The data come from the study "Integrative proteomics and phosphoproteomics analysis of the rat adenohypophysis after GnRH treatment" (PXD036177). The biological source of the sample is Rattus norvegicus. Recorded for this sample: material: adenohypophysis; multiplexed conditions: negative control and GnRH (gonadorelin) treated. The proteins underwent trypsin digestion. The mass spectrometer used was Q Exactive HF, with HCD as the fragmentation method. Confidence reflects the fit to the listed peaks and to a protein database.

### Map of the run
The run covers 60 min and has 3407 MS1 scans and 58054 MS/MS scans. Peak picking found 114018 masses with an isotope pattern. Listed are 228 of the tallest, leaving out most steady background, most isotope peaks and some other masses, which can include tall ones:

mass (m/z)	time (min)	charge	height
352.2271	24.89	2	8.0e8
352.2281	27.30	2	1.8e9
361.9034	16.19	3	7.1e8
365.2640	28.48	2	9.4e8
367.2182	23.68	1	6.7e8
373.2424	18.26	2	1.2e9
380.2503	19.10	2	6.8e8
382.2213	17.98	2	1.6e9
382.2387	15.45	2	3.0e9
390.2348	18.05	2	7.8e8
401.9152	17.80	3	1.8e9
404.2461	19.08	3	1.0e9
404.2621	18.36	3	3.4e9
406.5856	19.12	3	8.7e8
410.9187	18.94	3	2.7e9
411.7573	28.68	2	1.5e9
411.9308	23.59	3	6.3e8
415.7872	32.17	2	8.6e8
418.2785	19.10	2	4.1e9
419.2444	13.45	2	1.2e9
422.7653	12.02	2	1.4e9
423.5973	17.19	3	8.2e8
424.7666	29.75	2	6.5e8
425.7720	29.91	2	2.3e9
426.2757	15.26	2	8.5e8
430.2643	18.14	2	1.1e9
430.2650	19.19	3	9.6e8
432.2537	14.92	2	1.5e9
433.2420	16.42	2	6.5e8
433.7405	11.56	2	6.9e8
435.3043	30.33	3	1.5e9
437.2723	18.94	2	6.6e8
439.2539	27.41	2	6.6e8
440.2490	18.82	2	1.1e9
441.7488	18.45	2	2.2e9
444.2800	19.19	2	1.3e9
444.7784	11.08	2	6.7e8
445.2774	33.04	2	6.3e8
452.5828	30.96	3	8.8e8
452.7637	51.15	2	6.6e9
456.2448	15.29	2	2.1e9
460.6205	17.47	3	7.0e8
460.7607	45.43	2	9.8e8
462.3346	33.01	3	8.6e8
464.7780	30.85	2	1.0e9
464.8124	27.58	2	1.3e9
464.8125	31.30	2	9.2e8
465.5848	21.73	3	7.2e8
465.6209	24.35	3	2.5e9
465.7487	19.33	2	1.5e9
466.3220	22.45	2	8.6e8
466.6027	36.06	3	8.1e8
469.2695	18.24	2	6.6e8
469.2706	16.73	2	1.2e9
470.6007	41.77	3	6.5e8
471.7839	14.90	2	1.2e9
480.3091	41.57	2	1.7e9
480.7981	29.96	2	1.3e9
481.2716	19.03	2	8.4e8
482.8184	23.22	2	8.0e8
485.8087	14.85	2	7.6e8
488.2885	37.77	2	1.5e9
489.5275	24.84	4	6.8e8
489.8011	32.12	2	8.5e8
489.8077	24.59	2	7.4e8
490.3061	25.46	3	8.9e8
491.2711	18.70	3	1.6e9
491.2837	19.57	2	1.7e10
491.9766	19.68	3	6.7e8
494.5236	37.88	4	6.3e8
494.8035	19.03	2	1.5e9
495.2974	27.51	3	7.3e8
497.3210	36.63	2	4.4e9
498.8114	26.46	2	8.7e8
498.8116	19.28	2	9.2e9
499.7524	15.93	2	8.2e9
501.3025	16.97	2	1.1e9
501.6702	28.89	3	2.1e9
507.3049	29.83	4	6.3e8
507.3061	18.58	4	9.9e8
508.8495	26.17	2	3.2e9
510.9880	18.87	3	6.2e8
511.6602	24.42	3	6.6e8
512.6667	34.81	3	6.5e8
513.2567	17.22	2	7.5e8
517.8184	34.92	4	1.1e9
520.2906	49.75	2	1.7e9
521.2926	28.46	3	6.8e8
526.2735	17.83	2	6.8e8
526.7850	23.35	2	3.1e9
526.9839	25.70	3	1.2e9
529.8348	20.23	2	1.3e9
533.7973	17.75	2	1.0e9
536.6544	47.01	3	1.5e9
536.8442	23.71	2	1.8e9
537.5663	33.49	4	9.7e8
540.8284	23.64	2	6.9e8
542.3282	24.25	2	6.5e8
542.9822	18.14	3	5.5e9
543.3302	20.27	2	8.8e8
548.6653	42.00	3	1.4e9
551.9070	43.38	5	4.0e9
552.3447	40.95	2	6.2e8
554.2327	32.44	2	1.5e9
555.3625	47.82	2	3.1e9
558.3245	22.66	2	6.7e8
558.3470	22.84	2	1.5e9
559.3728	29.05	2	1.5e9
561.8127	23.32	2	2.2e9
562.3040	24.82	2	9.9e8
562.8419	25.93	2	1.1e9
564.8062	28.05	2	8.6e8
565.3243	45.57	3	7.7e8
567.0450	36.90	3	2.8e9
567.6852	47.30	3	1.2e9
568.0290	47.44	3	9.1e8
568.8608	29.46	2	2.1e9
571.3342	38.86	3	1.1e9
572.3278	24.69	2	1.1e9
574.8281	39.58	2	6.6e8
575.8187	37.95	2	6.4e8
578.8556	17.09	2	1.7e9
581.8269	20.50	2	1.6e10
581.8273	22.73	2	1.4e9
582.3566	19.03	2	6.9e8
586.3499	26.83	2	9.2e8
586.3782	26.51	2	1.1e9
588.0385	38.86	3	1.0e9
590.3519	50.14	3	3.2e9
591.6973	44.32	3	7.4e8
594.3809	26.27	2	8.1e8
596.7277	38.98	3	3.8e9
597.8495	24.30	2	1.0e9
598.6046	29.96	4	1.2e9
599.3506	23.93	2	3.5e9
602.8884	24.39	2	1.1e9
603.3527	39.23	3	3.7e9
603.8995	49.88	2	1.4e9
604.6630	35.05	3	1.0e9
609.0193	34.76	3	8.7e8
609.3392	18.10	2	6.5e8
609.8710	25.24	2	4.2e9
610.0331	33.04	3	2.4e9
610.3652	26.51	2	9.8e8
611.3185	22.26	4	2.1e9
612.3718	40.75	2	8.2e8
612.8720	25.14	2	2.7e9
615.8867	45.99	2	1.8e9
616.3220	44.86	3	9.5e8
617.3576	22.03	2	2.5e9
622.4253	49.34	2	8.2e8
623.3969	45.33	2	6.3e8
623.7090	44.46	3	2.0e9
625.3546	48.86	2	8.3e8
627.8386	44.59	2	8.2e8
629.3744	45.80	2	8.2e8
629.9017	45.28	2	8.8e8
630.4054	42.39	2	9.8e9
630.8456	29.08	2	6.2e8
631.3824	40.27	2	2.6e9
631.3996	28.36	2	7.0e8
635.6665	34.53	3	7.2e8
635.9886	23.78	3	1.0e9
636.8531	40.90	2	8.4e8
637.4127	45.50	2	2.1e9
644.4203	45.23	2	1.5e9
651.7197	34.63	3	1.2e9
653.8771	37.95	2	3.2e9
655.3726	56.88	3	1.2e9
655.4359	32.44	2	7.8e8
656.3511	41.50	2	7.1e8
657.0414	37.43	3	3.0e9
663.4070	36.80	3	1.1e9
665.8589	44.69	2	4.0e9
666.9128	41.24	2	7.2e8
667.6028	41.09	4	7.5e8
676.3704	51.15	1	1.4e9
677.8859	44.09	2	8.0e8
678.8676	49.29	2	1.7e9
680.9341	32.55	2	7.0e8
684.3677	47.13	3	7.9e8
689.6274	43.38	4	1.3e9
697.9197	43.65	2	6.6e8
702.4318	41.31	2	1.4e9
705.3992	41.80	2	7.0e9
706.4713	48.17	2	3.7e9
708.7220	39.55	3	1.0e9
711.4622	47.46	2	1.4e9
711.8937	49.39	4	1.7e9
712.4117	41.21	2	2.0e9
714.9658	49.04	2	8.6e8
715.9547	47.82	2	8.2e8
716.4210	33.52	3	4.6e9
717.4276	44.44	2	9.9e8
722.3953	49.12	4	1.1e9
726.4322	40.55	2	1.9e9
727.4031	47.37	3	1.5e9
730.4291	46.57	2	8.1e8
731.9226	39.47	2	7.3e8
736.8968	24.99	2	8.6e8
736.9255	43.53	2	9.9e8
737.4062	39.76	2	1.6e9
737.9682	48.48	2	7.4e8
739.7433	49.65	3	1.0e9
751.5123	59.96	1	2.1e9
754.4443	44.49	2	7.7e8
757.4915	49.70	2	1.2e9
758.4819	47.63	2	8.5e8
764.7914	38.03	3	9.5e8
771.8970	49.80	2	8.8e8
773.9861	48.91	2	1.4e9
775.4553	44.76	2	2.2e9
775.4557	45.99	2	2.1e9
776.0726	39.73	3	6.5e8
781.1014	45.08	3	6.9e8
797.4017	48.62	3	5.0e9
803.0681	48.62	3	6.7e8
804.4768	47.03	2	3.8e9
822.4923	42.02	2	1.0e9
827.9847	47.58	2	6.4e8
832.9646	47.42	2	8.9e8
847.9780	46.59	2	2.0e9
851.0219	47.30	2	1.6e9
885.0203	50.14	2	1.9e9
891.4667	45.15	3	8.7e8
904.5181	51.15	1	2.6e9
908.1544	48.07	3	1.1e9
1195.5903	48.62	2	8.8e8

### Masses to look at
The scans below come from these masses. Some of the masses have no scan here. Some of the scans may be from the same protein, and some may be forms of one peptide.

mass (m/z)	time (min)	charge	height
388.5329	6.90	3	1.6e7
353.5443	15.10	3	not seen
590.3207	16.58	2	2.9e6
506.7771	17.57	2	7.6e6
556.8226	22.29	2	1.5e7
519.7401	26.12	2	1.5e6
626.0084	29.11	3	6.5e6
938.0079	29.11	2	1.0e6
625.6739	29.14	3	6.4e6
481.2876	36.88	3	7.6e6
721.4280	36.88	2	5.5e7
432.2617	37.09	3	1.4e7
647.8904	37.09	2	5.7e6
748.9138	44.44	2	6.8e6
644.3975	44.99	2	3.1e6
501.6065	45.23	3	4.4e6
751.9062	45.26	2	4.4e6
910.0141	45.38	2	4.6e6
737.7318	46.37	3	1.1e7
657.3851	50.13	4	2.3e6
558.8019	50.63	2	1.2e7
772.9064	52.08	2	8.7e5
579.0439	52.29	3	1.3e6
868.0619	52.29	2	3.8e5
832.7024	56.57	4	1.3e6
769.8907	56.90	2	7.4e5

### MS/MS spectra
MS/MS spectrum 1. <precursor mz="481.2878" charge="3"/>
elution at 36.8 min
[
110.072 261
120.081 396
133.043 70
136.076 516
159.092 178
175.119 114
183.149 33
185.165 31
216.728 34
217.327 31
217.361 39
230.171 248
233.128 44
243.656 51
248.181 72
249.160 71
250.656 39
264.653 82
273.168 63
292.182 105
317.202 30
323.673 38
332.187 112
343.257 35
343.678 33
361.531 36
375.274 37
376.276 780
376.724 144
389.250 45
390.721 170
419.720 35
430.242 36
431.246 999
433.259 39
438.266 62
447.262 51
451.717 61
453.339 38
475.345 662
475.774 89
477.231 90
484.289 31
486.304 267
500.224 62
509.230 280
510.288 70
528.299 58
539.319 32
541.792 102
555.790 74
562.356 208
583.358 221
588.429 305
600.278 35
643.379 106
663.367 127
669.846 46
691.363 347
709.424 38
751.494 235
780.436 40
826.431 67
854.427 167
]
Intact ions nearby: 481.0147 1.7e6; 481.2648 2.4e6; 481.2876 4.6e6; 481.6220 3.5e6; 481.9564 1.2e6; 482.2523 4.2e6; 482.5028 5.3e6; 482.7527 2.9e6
Peak identities: 376.28 y1; 475.35 y2; 588.43 y3; 751.49 y4; 317.20 b1; 431.25 b2; 528.30 b3; 691.36 b4; 854.43 b5; 510.29 b3-H2O; 663.37 a4; 826.43 a5; 136.08 immonium Y; 230.17 cleaved tag
Proposed peptide: (tmt)-SNPYYIVK(tmt) (99%)
Looks chimeric with: (tmt)-LHYHLGC(cam)LDPPLTR (4+), giving 175.12 y1; 389.25 y3; 486.30 y4; 583.36 y5; 643.38 b3; 780.44 b4

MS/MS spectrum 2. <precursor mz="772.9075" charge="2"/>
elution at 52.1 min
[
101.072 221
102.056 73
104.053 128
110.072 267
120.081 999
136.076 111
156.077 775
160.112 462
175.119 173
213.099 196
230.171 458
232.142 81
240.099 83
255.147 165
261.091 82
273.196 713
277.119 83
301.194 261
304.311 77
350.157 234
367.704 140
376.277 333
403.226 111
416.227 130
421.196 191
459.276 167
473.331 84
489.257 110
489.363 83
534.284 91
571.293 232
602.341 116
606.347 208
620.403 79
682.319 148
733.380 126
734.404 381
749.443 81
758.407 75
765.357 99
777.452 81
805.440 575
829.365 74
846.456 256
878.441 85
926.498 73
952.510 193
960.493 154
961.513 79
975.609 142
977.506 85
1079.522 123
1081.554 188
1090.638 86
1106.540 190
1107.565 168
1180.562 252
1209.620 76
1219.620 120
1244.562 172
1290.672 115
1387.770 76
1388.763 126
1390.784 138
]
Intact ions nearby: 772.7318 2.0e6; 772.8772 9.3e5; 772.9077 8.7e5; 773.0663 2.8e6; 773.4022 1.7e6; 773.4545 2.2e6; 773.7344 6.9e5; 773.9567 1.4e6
Peak identities: 156.08 y1; 255.15 y2; 602.34 b4; 733.38 b5; 846.46 b6; 977.51 b7; 1106.54 b8; 1219.62 b9; 1290.67 b10; 102.06 immonium E; 104.05 immonium M; 110.07 immonium H; 230.17 cleaved tag
Proposed peptide: (tmt)-AVSDMIMELAVH (99%)

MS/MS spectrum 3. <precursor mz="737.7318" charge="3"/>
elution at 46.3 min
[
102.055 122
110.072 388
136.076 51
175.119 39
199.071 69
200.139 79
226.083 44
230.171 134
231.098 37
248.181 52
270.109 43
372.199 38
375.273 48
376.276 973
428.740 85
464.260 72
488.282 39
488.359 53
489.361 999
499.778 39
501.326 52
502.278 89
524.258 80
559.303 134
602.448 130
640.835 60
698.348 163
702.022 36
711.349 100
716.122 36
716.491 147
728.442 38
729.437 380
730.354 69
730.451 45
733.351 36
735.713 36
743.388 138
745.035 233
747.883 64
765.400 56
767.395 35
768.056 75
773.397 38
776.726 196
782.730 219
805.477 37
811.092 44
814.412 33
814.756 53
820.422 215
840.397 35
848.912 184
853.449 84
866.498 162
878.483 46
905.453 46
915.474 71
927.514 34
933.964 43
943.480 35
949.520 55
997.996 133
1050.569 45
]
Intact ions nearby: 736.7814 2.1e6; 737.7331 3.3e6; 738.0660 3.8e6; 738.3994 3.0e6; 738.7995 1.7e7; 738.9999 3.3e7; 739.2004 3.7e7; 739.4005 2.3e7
Peak identities: 175.12 y1; 524.26 y4; 765.40 y6; 878.48 y7; 949.52 y8; 1050.57 y9; 743.39 b6; 927.51 b8; 110.07 immonium H; 136.08 immonium Y; 230.17 cleaved tag
Proposed peptide: (tmt)-SGSPANLAAYTALLQPHDR (90%)

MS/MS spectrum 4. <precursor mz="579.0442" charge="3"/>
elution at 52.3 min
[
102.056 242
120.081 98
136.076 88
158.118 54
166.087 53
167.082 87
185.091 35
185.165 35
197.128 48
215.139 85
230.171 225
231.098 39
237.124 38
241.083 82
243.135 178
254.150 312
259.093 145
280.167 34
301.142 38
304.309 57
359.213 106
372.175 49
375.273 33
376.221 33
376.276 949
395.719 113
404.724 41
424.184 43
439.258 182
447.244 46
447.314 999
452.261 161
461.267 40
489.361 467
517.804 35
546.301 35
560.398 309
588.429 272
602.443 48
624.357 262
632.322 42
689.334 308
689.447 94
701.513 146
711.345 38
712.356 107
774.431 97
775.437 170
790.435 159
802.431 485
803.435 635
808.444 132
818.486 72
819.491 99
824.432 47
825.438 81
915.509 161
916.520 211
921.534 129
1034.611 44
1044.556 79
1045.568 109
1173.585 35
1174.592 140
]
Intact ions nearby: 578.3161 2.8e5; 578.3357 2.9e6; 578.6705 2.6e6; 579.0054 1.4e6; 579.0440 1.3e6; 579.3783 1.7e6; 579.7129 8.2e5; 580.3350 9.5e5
Peak identities: 376.28 y1; 489.36 y2; 588.43 y3; 701.51 y4; 359.21 b1; 624.36 b4; 808.44 b6; 921.53 b7; 1034.61 b8; 790.44 b6-H2O; 102.06 immonium E; 230.17 cleaved tag
Proposed peptide: (tmt)-EPPAPSLLLVLK(tmt) (99%)

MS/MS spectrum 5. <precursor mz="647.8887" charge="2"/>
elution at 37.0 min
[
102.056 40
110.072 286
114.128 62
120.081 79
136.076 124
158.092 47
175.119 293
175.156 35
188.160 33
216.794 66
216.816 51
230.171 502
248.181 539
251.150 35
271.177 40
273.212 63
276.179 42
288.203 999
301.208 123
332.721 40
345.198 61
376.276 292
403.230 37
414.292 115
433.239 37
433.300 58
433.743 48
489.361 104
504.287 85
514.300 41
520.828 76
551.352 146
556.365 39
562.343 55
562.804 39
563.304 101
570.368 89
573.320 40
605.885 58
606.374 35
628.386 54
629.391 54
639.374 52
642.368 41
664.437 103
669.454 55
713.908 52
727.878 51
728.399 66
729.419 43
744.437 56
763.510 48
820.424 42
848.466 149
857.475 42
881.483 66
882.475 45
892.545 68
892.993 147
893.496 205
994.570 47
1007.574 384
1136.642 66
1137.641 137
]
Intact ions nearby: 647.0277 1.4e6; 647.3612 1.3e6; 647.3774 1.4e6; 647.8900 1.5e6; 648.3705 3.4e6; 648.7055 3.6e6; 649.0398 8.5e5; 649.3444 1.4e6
Peak identities: 175.12 y1; 288.20 y2; 403.23 y3; 881.48 y7; 994.57 y8; 301.21 b1; 414.29 b2; 551.35 b3; 664.44 b4; 332.72 b4++; 763.51 b5; 892.55 b6; 1007.57 b7; 504.29 b7++; 158.09 y1-NH3; 271.18 y2-NH3; 273.21 a1; 639.37 p-NH3++; 251.15 internal LH; 102.06 immonium E; 110.07 immonium H; 230.17 cleaved tag
Proposed peptide: (tmt)-ALHLVEDLR (99%)

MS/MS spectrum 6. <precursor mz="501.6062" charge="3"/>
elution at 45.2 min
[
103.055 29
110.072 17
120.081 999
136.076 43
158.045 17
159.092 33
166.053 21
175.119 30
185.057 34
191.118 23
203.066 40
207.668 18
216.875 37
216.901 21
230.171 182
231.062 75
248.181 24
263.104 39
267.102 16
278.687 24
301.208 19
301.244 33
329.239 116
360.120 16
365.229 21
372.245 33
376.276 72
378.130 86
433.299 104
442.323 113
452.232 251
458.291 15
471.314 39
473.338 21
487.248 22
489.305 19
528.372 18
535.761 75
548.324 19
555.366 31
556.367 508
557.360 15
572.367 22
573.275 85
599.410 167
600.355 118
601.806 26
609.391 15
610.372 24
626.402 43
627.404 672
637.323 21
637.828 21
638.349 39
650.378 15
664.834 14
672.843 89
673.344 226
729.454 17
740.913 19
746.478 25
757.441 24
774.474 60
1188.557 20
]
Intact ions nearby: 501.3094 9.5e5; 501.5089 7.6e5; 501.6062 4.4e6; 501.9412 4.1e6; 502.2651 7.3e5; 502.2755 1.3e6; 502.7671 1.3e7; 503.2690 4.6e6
Peak identities: 376.28 y1; 433.30 y2; 452.23 y5++; 601.81 y8++; 301.21 b1; 372.25 b2; 471.31 b3; 600.36 b4; 120.08 immonium F; 159.09 immonium W; 230.17 cleaved tag
Proposed peptide: (tmt)-AAVEWFDGK(tmt) with a sodium ion in place of a proton (+21.982 Da) (unlocalised) (90%)

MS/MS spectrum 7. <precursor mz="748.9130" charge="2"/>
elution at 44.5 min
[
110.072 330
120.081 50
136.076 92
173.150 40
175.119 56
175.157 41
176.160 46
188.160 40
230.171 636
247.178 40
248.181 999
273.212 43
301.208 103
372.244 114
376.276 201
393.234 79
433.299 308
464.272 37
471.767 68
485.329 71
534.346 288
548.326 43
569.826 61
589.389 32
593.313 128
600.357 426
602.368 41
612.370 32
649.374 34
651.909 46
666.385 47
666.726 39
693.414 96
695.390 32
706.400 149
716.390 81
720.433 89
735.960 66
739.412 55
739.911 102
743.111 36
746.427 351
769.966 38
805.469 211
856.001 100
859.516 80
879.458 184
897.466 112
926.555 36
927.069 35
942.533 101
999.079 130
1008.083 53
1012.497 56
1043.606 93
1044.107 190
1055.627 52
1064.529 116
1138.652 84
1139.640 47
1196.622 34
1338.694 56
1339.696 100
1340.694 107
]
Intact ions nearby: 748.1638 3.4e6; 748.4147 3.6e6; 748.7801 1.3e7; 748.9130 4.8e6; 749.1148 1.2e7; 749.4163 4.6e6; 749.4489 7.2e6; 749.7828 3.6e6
Relative to scan 6, the neutral mass is about 5.99 Da lighter. The peaks in common include scan 6's b1, b2, b4, y1 and y2.
Peak identities: 376.28 y1; 433.30 y2; 548.33 y3; 695.39 y4; 897.47 y5; 1196.62 y8; 301.21 b1; 372.24 b2; 600.36 b4; 1064.53 b7; 879.46 y5-H2O; 273.21 a1; 739.91 p-H2O++; 120.08 immonium F; 230.17 cleaved tag
Proposed peptide: (tmt)-AAVEW(ox)FDGK(tmt) (90%)

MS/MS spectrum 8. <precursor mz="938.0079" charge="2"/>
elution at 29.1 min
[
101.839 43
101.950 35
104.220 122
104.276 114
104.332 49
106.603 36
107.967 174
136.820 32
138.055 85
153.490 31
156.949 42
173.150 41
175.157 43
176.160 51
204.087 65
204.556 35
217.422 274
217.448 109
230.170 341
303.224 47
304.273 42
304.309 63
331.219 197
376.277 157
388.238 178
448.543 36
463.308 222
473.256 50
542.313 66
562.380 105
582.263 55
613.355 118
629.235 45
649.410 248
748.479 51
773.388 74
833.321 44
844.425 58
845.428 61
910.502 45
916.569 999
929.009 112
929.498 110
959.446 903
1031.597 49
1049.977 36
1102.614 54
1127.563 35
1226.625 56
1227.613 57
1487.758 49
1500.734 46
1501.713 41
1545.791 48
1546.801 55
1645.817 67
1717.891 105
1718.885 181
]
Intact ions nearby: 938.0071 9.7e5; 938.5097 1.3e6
Peak identities: 376.28 y1; 463.31 y2; 562.38 y3; 649.41 y4; 748.48 y5; 916.57 y7; 1031.60 y8; 1102.61 y9; 1487.76 y13; 331.22 b1; 388.24 b2; 542.31 b4; 613.36 b5; 773.39 b6; 844.43 b7; 959.45 b8; 1226.63 b11; 303.22 a1; 929.01 p-H2O++; 929.50 p-NH3++; 230.17 cleaved tag; 845.43 b7 isotope
Proposed peptide: (tmt)-TGPGAC(cam)ADPAVSVSK(tmt) (99%)

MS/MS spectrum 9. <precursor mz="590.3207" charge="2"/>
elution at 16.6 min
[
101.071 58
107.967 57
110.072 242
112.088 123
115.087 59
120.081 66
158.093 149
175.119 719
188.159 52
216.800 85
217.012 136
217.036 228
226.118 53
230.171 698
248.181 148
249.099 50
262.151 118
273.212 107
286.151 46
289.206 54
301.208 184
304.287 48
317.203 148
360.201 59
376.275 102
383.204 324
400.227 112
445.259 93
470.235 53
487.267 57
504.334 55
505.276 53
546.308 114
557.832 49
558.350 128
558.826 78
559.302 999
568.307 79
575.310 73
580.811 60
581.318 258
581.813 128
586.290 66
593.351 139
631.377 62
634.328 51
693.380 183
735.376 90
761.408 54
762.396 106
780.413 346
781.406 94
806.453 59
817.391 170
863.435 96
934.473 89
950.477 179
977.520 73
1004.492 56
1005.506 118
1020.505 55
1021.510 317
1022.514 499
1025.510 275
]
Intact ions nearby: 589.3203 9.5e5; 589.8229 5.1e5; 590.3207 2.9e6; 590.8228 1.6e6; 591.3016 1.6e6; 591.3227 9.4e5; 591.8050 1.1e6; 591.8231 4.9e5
Peak identities: 175.12 y1; 400.23 y4; 487.27 y5; 634.33 y6; 735.38 y7; 863.44 y8; 317.20 b1; 445.26 b2; 546.31 b3; 693.38 b4; 780.41 b5; 934.47 b7; 1005.51 b8; 158.09 y1-NH3; 286.15 y3-NH3; 383.20 y4-NH3; 470.24 y5-NH3; 762.40 b5-H2O; 289.21 a1; 977.52 a8; 581.32 p-H2O++; 581.81 p-NH3++; 226.12 internal PGA; 101.07 immonium Q; 112.09 immonium R-NH3; 120.08 immonium F; 230.17 cleaved tag
Proposed peptide: (tmt)-SQTFSPGAR (99%)

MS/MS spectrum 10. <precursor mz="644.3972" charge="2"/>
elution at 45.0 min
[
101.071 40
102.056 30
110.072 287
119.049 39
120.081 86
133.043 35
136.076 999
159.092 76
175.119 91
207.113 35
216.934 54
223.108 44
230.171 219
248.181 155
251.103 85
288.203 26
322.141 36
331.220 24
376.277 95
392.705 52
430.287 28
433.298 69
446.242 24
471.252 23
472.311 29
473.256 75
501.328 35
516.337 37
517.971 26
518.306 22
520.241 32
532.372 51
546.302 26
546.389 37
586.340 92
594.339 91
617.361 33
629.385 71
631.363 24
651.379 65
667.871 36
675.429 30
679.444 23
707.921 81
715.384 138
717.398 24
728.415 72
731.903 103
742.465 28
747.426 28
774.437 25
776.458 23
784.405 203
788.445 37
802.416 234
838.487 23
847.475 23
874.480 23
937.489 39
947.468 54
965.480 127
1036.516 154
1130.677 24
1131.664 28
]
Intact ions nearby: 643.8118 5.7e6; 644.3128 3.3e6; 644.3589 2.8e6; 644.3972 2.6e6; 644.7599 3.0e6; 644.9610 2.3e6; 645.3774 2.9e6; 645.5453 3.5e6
Peak identities: 175.12 y1; 331.22 b1; 446.24 b2; 717.40 b5; 230.17 cleaved tag
Proposed peptide: (tmt)-TDAVTVLLAR (65%); or (tmt)-GSSRRGLGLR (5%)
Different peptides fit this precursor.

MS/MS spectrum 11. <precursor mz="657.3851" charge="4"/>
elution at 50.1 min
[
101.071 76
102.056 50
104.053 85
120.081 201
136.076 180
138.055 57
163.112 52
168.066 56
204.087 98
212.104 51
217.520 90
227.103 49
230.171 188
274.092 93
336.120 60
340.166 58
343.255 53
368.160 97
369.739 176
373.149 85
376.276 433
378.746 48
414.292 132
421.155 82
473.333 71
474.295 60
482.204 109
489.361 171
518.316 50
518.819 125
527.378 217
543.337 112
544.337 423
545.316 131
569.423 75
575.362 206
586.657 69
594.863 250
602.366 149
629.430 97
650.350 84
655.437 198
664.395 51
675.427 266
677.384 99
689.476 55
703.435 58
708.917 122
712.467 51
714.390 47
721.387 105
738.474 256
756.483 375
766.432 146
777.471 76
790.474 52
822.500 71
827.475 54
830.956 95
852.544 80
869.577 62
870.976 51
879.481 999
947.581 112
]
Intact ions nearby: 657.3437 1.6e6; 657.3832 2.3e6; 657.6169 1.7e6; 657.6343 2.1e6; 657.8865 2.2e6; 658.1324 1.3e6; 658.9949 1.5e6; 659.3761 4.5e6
Peak identities: 376.28 y1; 489.36 y2; 689.48 y4; 594.86 y8++; 708.92 y10++; 766.43 y11++; 830.96 y12++; 879.48 y13++; 586.66 y13+++; 343.26 b1; 414.29 b2; 527.38 b3; 655.44 b4; 756.48 b5; 738.47 b5-H2O; 852.54 b6-NH3; 227.10 internal PE; 101.07 immonium Q; 102.06 immonium E; 230.17 cleaved tag
Proposed peptide: (tmt)-LALQTIPEDLDLRDDSLLK(tmt) (99%)

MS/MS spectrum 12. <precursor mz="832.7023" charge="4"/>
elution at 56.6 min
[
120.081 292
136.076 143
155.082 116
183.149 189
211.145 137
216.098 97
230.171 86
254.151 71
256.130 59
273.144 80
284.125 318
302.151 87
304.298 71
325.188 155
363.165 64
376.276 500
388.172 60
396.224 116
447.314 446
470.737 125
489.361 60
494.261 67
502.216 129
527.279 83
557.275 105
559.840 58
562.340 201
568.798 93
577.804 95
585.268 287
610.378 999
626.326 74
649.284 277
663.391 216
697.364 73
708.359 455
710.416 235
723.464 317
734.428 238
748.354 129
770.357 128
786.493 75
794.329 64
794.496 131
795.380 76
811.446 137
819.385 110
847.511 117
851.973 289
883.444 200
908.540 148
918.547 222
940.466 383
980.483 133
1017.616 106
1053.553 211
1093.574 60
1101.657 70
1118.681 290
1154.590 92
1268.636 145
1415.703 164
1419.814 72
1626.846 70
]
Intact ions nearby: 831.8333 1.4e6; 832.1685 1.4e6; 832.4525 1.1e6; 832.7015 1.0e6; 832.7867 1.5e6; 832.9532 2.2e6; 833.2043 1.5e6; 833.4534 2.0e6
Peak identities: 376.28 y1; 447.31 y2; 610.38 y3; 723.46 y4; 794.50 y5; 908.54 y6; 1118.68 y8; 559.84 y8++; 1419.81 y11; 710.42 y11++; 851.97 y14++; 770.36 b4; 883.44 b5; 940.47 b6; 1053.55 b7; 1154.59 b8; 1268.64 b9; 1415.70 b10; 1101.66 y8-NH3; 155.08 internal PG; 183.15 internal PI-CO; 211.15 internal PI; 216.10 internal TN; 284.13 internal PGE; 302.15 internal PGF; 325.19 internal PLN; 363.17 internal TNF; 396.22 internal PLNA; 494.26 internal PIPGE; 585.27 internal PGEPGF; 626.33 internal PGFPLN; 120.08 immonium F; 136.08 immonium Y; 230.17 cleaved tag
Proposed peptide: (tmt)-EM(ox)YTLGITNFPIPGEPGFPLNAIYAK(tmt) (99%)

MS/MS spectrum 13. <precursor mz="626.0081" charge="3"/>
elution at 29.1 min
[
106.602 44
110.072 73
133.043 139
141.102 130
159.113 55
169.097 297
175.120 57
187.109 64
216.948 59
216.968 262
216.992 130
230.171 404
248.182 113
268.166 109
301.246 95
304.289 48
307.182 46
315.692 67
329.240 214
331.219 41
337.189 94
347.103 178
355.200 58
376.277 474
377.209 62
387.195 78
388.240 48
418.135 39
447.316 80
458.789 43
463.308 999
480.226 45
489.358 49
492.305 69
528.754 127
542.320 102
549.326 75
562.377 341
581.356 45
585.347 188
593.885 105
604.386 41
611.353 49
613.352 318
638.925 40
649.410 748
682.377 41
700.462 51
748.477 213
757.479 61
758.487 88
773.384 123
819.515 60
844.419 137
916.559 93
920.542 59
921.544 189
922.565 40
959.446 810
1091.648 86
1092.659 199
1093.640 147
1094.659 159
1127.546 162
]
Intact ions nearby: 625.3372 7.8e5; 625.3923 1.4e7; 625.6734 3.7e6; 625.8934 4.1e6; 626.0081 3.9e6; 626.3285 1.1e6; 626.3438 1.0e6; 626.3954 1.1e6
Peak identities: 376.28 y1; 463.31 y2; 562.38 y3; 649.41 y4; 748.48 y5; 819.52 y6; 458.79 y7++; 331.22 b1; 388.24 b2; 542.32 b4; 613.35 b5; 773.38 b6; 844.42 b7; 959.45 b8; 1127.55 b10; 141.10 internal PA-CO; 159.11 internal VS-CO; 169.10 internal PA; 187.11 internal VS; 268.17 internal PAV; 347.10 internal C(cam)AD; 355.20 internal PAVS; 133.04 immonium C(cam); 230.17 cleaved tag
Proposed peptide: (tmt)-TGPGAC(cam)ADPAVSVSK(tmt) selected as M+1 (99%)

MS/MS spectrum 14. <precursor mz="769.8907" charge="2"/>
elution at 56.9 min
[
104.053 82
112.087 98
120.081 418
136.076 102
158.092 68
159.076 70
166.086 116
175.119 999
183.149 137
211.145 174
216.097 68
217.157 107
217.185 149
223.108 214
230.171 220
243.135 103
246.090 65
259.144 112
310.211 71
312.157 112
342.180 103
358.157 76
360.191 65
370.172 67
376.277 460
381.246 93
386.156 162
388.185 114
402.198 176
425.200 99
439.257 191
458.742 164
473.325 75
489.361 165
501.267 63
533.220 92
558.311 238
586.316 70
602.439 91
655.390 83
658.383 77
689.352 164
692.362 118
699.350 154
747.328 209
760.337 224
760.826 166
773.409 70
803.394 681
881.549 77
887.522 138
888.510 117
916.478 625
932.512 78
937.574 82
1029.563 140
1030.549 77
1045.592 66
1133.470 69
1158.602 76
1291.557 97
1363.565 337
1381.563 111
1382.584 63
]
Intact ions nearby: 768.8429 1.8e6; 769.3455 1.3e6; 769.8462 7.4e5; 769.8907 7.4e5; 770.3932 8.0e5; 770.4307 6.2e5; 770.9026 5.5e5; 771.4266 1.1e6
Peak identities: 166.09 y1; 223.11 y2; 558.31 b3; 689.35 b4; 803.39 b5; 916.48 b6; 1029.56 b7; 1158.60 b8; 216.10 internal SAG; 104.05 immonium M; 120.08 immonium F; 230.17 cleaved tag
Proposed peptide: (tmt)-NDVMNLLESAGF (99%)

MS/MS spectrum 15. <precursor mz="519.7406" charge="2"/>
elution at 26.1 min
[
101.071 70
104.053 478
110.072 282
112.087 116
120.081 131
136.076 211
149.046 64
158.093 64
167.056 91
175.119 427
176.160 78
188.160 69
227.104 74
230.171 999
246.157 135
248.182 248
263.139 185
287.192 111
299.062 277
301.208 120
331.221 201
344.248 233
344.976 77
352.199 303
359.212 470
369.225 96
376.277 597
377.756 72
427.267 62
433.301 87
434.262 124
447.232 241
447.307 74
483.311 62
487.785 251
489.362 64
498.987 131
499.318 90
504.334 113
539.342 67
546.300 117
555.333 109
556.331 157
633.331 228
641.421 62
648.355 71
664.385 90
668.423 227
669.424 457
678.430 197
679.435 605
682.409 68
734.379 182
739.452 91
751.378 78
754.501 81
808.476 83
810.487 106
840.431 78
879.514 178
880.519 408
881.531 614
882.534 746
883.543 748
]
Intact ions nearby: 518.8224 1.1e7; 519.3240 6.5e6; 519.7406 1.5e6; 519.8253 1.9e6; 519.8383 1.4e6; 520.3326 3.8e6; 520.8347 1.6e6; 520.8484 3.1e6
Peak identities: 175.12 y1; 447.23 y4; 546.30 y5; 633.33 y6; 734.38 y7; 158.09 y1-NH3; 104.05 immonium M; 112.09 immonium R-NH3
Proposed peptide: (ac)-MMTSVGTNR (85%)

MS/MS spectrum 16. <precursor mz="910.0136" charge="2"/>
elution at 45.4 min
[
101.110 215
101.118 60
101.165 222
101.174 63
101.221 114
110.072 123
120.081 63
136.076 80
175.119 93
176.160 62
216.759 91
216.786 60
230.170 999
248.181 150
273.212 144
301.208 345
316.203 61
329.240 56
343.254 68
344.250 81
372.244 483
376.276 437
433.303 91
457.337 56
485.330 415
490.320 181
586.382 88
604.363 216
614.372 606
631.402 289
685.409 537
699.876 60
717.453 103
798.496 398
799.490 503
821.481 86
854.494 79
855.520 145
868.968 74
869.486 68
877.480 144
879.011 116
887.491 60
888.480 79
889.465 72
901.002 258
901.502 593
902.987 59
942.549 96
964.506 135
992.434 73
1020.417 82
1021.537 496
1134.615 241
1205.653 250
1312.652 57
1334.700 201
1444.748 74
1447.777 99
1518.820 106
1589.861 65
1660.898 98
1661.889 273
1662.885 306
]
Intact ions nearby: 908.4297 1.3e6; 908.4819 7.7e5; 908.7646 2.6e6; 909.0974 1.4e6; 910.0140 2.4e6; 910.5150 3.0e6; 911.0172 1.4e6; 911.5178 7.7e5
Peak identities: 376.28 y1; 490.32 y2; 604.36 y3; 717.45 y4; 877.48 y5; 964.51 y6; 1021.54 y7; 1134.62 y8; 1205.65 y9; 1334.70 y10; 1447.78 y11; 1518.82 y12; 301.21 b1; 372.24 b2; 485.33 b3; 614.37 b4; 685.41 b5; 798.50 b6; 855.52 b7; 942.55 b8; 273.21 a1; 344.25 a2; 457.34 a3; 586.38 a4; 901.00 p-H2O++; 901.50 p-NH3++; 230.17 cleaved tag
Proposed peptide: (tmt)-AALEALGSC(cam)LNNK(tmt) (99%)

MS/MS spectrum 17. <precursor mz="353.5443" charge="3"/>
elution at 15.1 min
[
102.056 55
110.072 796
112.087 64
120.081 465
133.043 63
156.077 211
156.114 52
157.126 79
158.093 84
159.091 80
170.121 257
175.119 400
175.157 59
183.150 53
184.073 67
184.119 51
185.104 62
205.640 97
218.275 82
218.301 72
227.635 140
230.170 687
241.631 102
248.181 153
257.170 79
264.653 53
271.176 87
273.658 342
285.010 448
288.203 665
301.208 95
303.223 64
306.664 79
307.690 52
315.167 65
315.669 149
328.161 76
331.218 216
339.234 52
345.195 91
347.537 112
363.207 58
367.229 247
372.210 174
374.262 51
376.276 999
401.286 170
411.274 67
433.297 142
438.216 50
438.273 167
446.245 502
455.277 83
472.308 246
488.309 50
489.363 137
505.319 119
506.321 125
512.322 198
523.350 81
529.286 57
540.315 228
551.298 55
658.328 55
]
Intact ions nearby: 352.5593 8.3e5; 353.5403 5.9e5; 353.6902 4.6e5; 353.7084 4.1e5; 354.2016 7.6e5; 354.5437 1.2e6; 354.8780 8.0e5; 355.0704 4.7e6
Peak identities: no ion series assigned
Proposed peptide: unassigned

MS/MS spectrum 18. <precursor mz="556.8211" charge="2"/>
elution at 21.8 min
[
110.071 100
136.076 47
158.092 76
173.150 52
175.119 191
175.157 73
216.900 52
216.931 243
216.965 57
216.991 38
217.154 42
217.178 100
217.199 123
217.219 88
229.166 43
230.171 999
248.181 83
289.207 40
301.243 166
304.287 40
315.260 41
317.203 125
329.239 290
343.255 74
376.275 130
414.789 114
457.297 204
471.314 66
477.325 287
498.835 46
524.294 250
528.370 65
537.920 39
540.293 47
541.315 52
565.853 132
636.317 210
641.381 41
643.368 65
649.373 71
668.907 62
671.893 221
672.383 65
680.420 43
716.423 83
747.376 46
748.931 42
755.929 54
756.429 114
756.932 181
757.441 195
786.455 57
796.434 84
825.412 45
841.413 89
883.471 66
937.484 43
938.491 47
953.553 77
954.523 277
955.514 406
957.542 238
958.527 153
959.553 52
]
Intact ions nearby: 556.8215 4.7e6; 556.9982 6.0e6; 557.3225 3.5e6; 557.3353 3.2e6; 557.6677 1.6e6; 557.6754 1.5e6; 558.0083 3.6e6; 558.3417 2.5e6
Peak identities: no ion series assigned
Proposed peptide: no peptide assigned

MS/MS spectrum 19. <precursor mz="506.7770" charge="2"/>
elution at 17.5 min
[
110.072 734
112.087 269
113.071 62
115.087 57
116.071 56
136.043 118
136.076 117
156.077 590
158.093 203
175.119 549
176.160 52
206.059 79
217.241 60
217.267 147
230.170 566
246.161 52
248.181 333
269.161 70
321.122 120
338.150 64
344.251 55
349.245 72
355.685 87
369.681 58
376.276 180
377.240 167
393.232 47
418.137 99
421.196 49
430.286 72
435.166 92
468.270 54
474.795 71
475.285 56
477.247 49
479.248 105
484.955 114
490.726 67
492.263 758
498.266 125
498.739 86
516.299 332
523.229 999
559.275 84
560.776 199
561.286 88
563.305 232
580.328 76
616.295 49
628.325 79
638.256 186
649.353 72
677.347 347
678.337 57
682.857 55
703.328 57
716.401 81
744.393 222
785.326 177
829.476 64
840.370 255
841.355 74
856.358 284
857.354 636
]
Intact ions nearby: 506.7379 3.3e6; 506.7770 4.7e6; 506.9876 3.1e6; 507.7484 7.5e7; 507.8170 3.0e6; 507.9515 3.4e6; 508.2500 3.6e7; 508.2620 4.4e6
Peak identities: no ion series assigned
Proposed peptide: unidentified

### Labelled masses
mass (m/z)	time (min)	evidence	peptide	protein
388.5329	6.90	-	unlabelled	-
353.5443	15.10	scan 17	unlabelled	-
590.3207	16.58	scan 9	(tmt)-SQTFSPGAR	Wwc3
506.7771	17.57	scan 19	unlabelled	-
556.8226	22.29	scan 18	unlabelled	-
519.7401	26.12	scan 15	(ac)-MMTSVGTNR	Ubap2l
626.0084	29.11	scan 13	(tmt)-TGPGAC(cam)ADPAVSVSK(tmt) selected as M+1	Dut
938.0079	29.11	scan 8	(tmt)-TGPGAC(cam)ADPAVSVSK(tmt)	Dut
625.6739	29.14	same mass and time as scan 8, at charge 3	(tmt)-TGPGAC(cam)ADPAVSVSK(tmt)	Dut
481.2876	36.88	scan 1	(tmt)-SNPYYIVK(tmt)	Smc3
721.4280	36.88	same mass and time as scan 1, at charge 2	(tmt)-SNPYYIVK(tmt)	Smc3
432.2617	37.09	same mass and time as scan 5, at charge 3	(tmt)-ALHLVEDLR	Ppfibp1
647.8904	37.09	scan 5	(tmt)-ALHLVEDLR	Ppfibp1
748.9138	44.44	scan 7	(tmt)-AAVEW(ox)FDGK(tmt)	Ewsr1
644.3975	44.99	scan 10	(tmt)-TDAVTVLLAR (uncertain)	Wwc3, if the peptide is right
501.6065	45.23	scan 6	(tmt)-AAVEWFDGK(tmt) and a sodium ion in place of a proton (+21.982 Da), position not fixed by the fragments	Ewsr1
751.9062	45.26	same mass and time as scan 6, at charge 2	(tmt)-AAVEWFDGK(tmt) with a sodium ion in place of a proton (+21.982 Da); the site is not settled	Ewsr1
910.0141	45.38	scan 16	(tmt)-AALEALGSC(cam)LNNK(tmt)	Shmt2
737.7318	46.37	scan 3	(tmt)-SGSPANLAAYTALLQPHDR	Shmt2
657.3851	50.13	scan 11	(tmt)-LALQTIPEDLDLRDDSLLK(tmt)	Papola
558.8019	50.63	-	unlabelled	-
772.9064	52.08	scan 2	(tmt)-AVSDMIMELAVH	Smc3
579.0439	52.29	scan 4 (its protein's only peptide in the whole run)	(tmt)-EPPAPSLLLVLK(tmt)	Ppip5k1 (rests on one peptide)
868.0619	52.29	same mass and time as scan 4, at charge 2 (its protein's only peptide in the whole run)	(tmt)-EPPAPSLLLVLK(tmt)	Ppip5k1 (rests on one peptide)
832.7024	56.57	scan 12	(tmt)-EM(ox)YTLGITNFPIPGEPGFPLNAIYAK(tmt)	Arpc3
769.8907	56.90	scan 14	(tmt)-NDVMNLLESAGF	Smc3

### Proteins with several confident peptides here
- Scans 1, 2 and 14: 3 peptides of Structural maintenance of chromosomes protein 3 (Smc3, P97690). These scans cover residues 119-130, 133-140 and 1156-1167 of its 1191 residues.
- Scans 3 and 16: 2 peptides of Serine hydroxymethyltransferase (Shmt2, A6HQW0). These scans cover residues 83-95 and 142-160 of its 521 residues.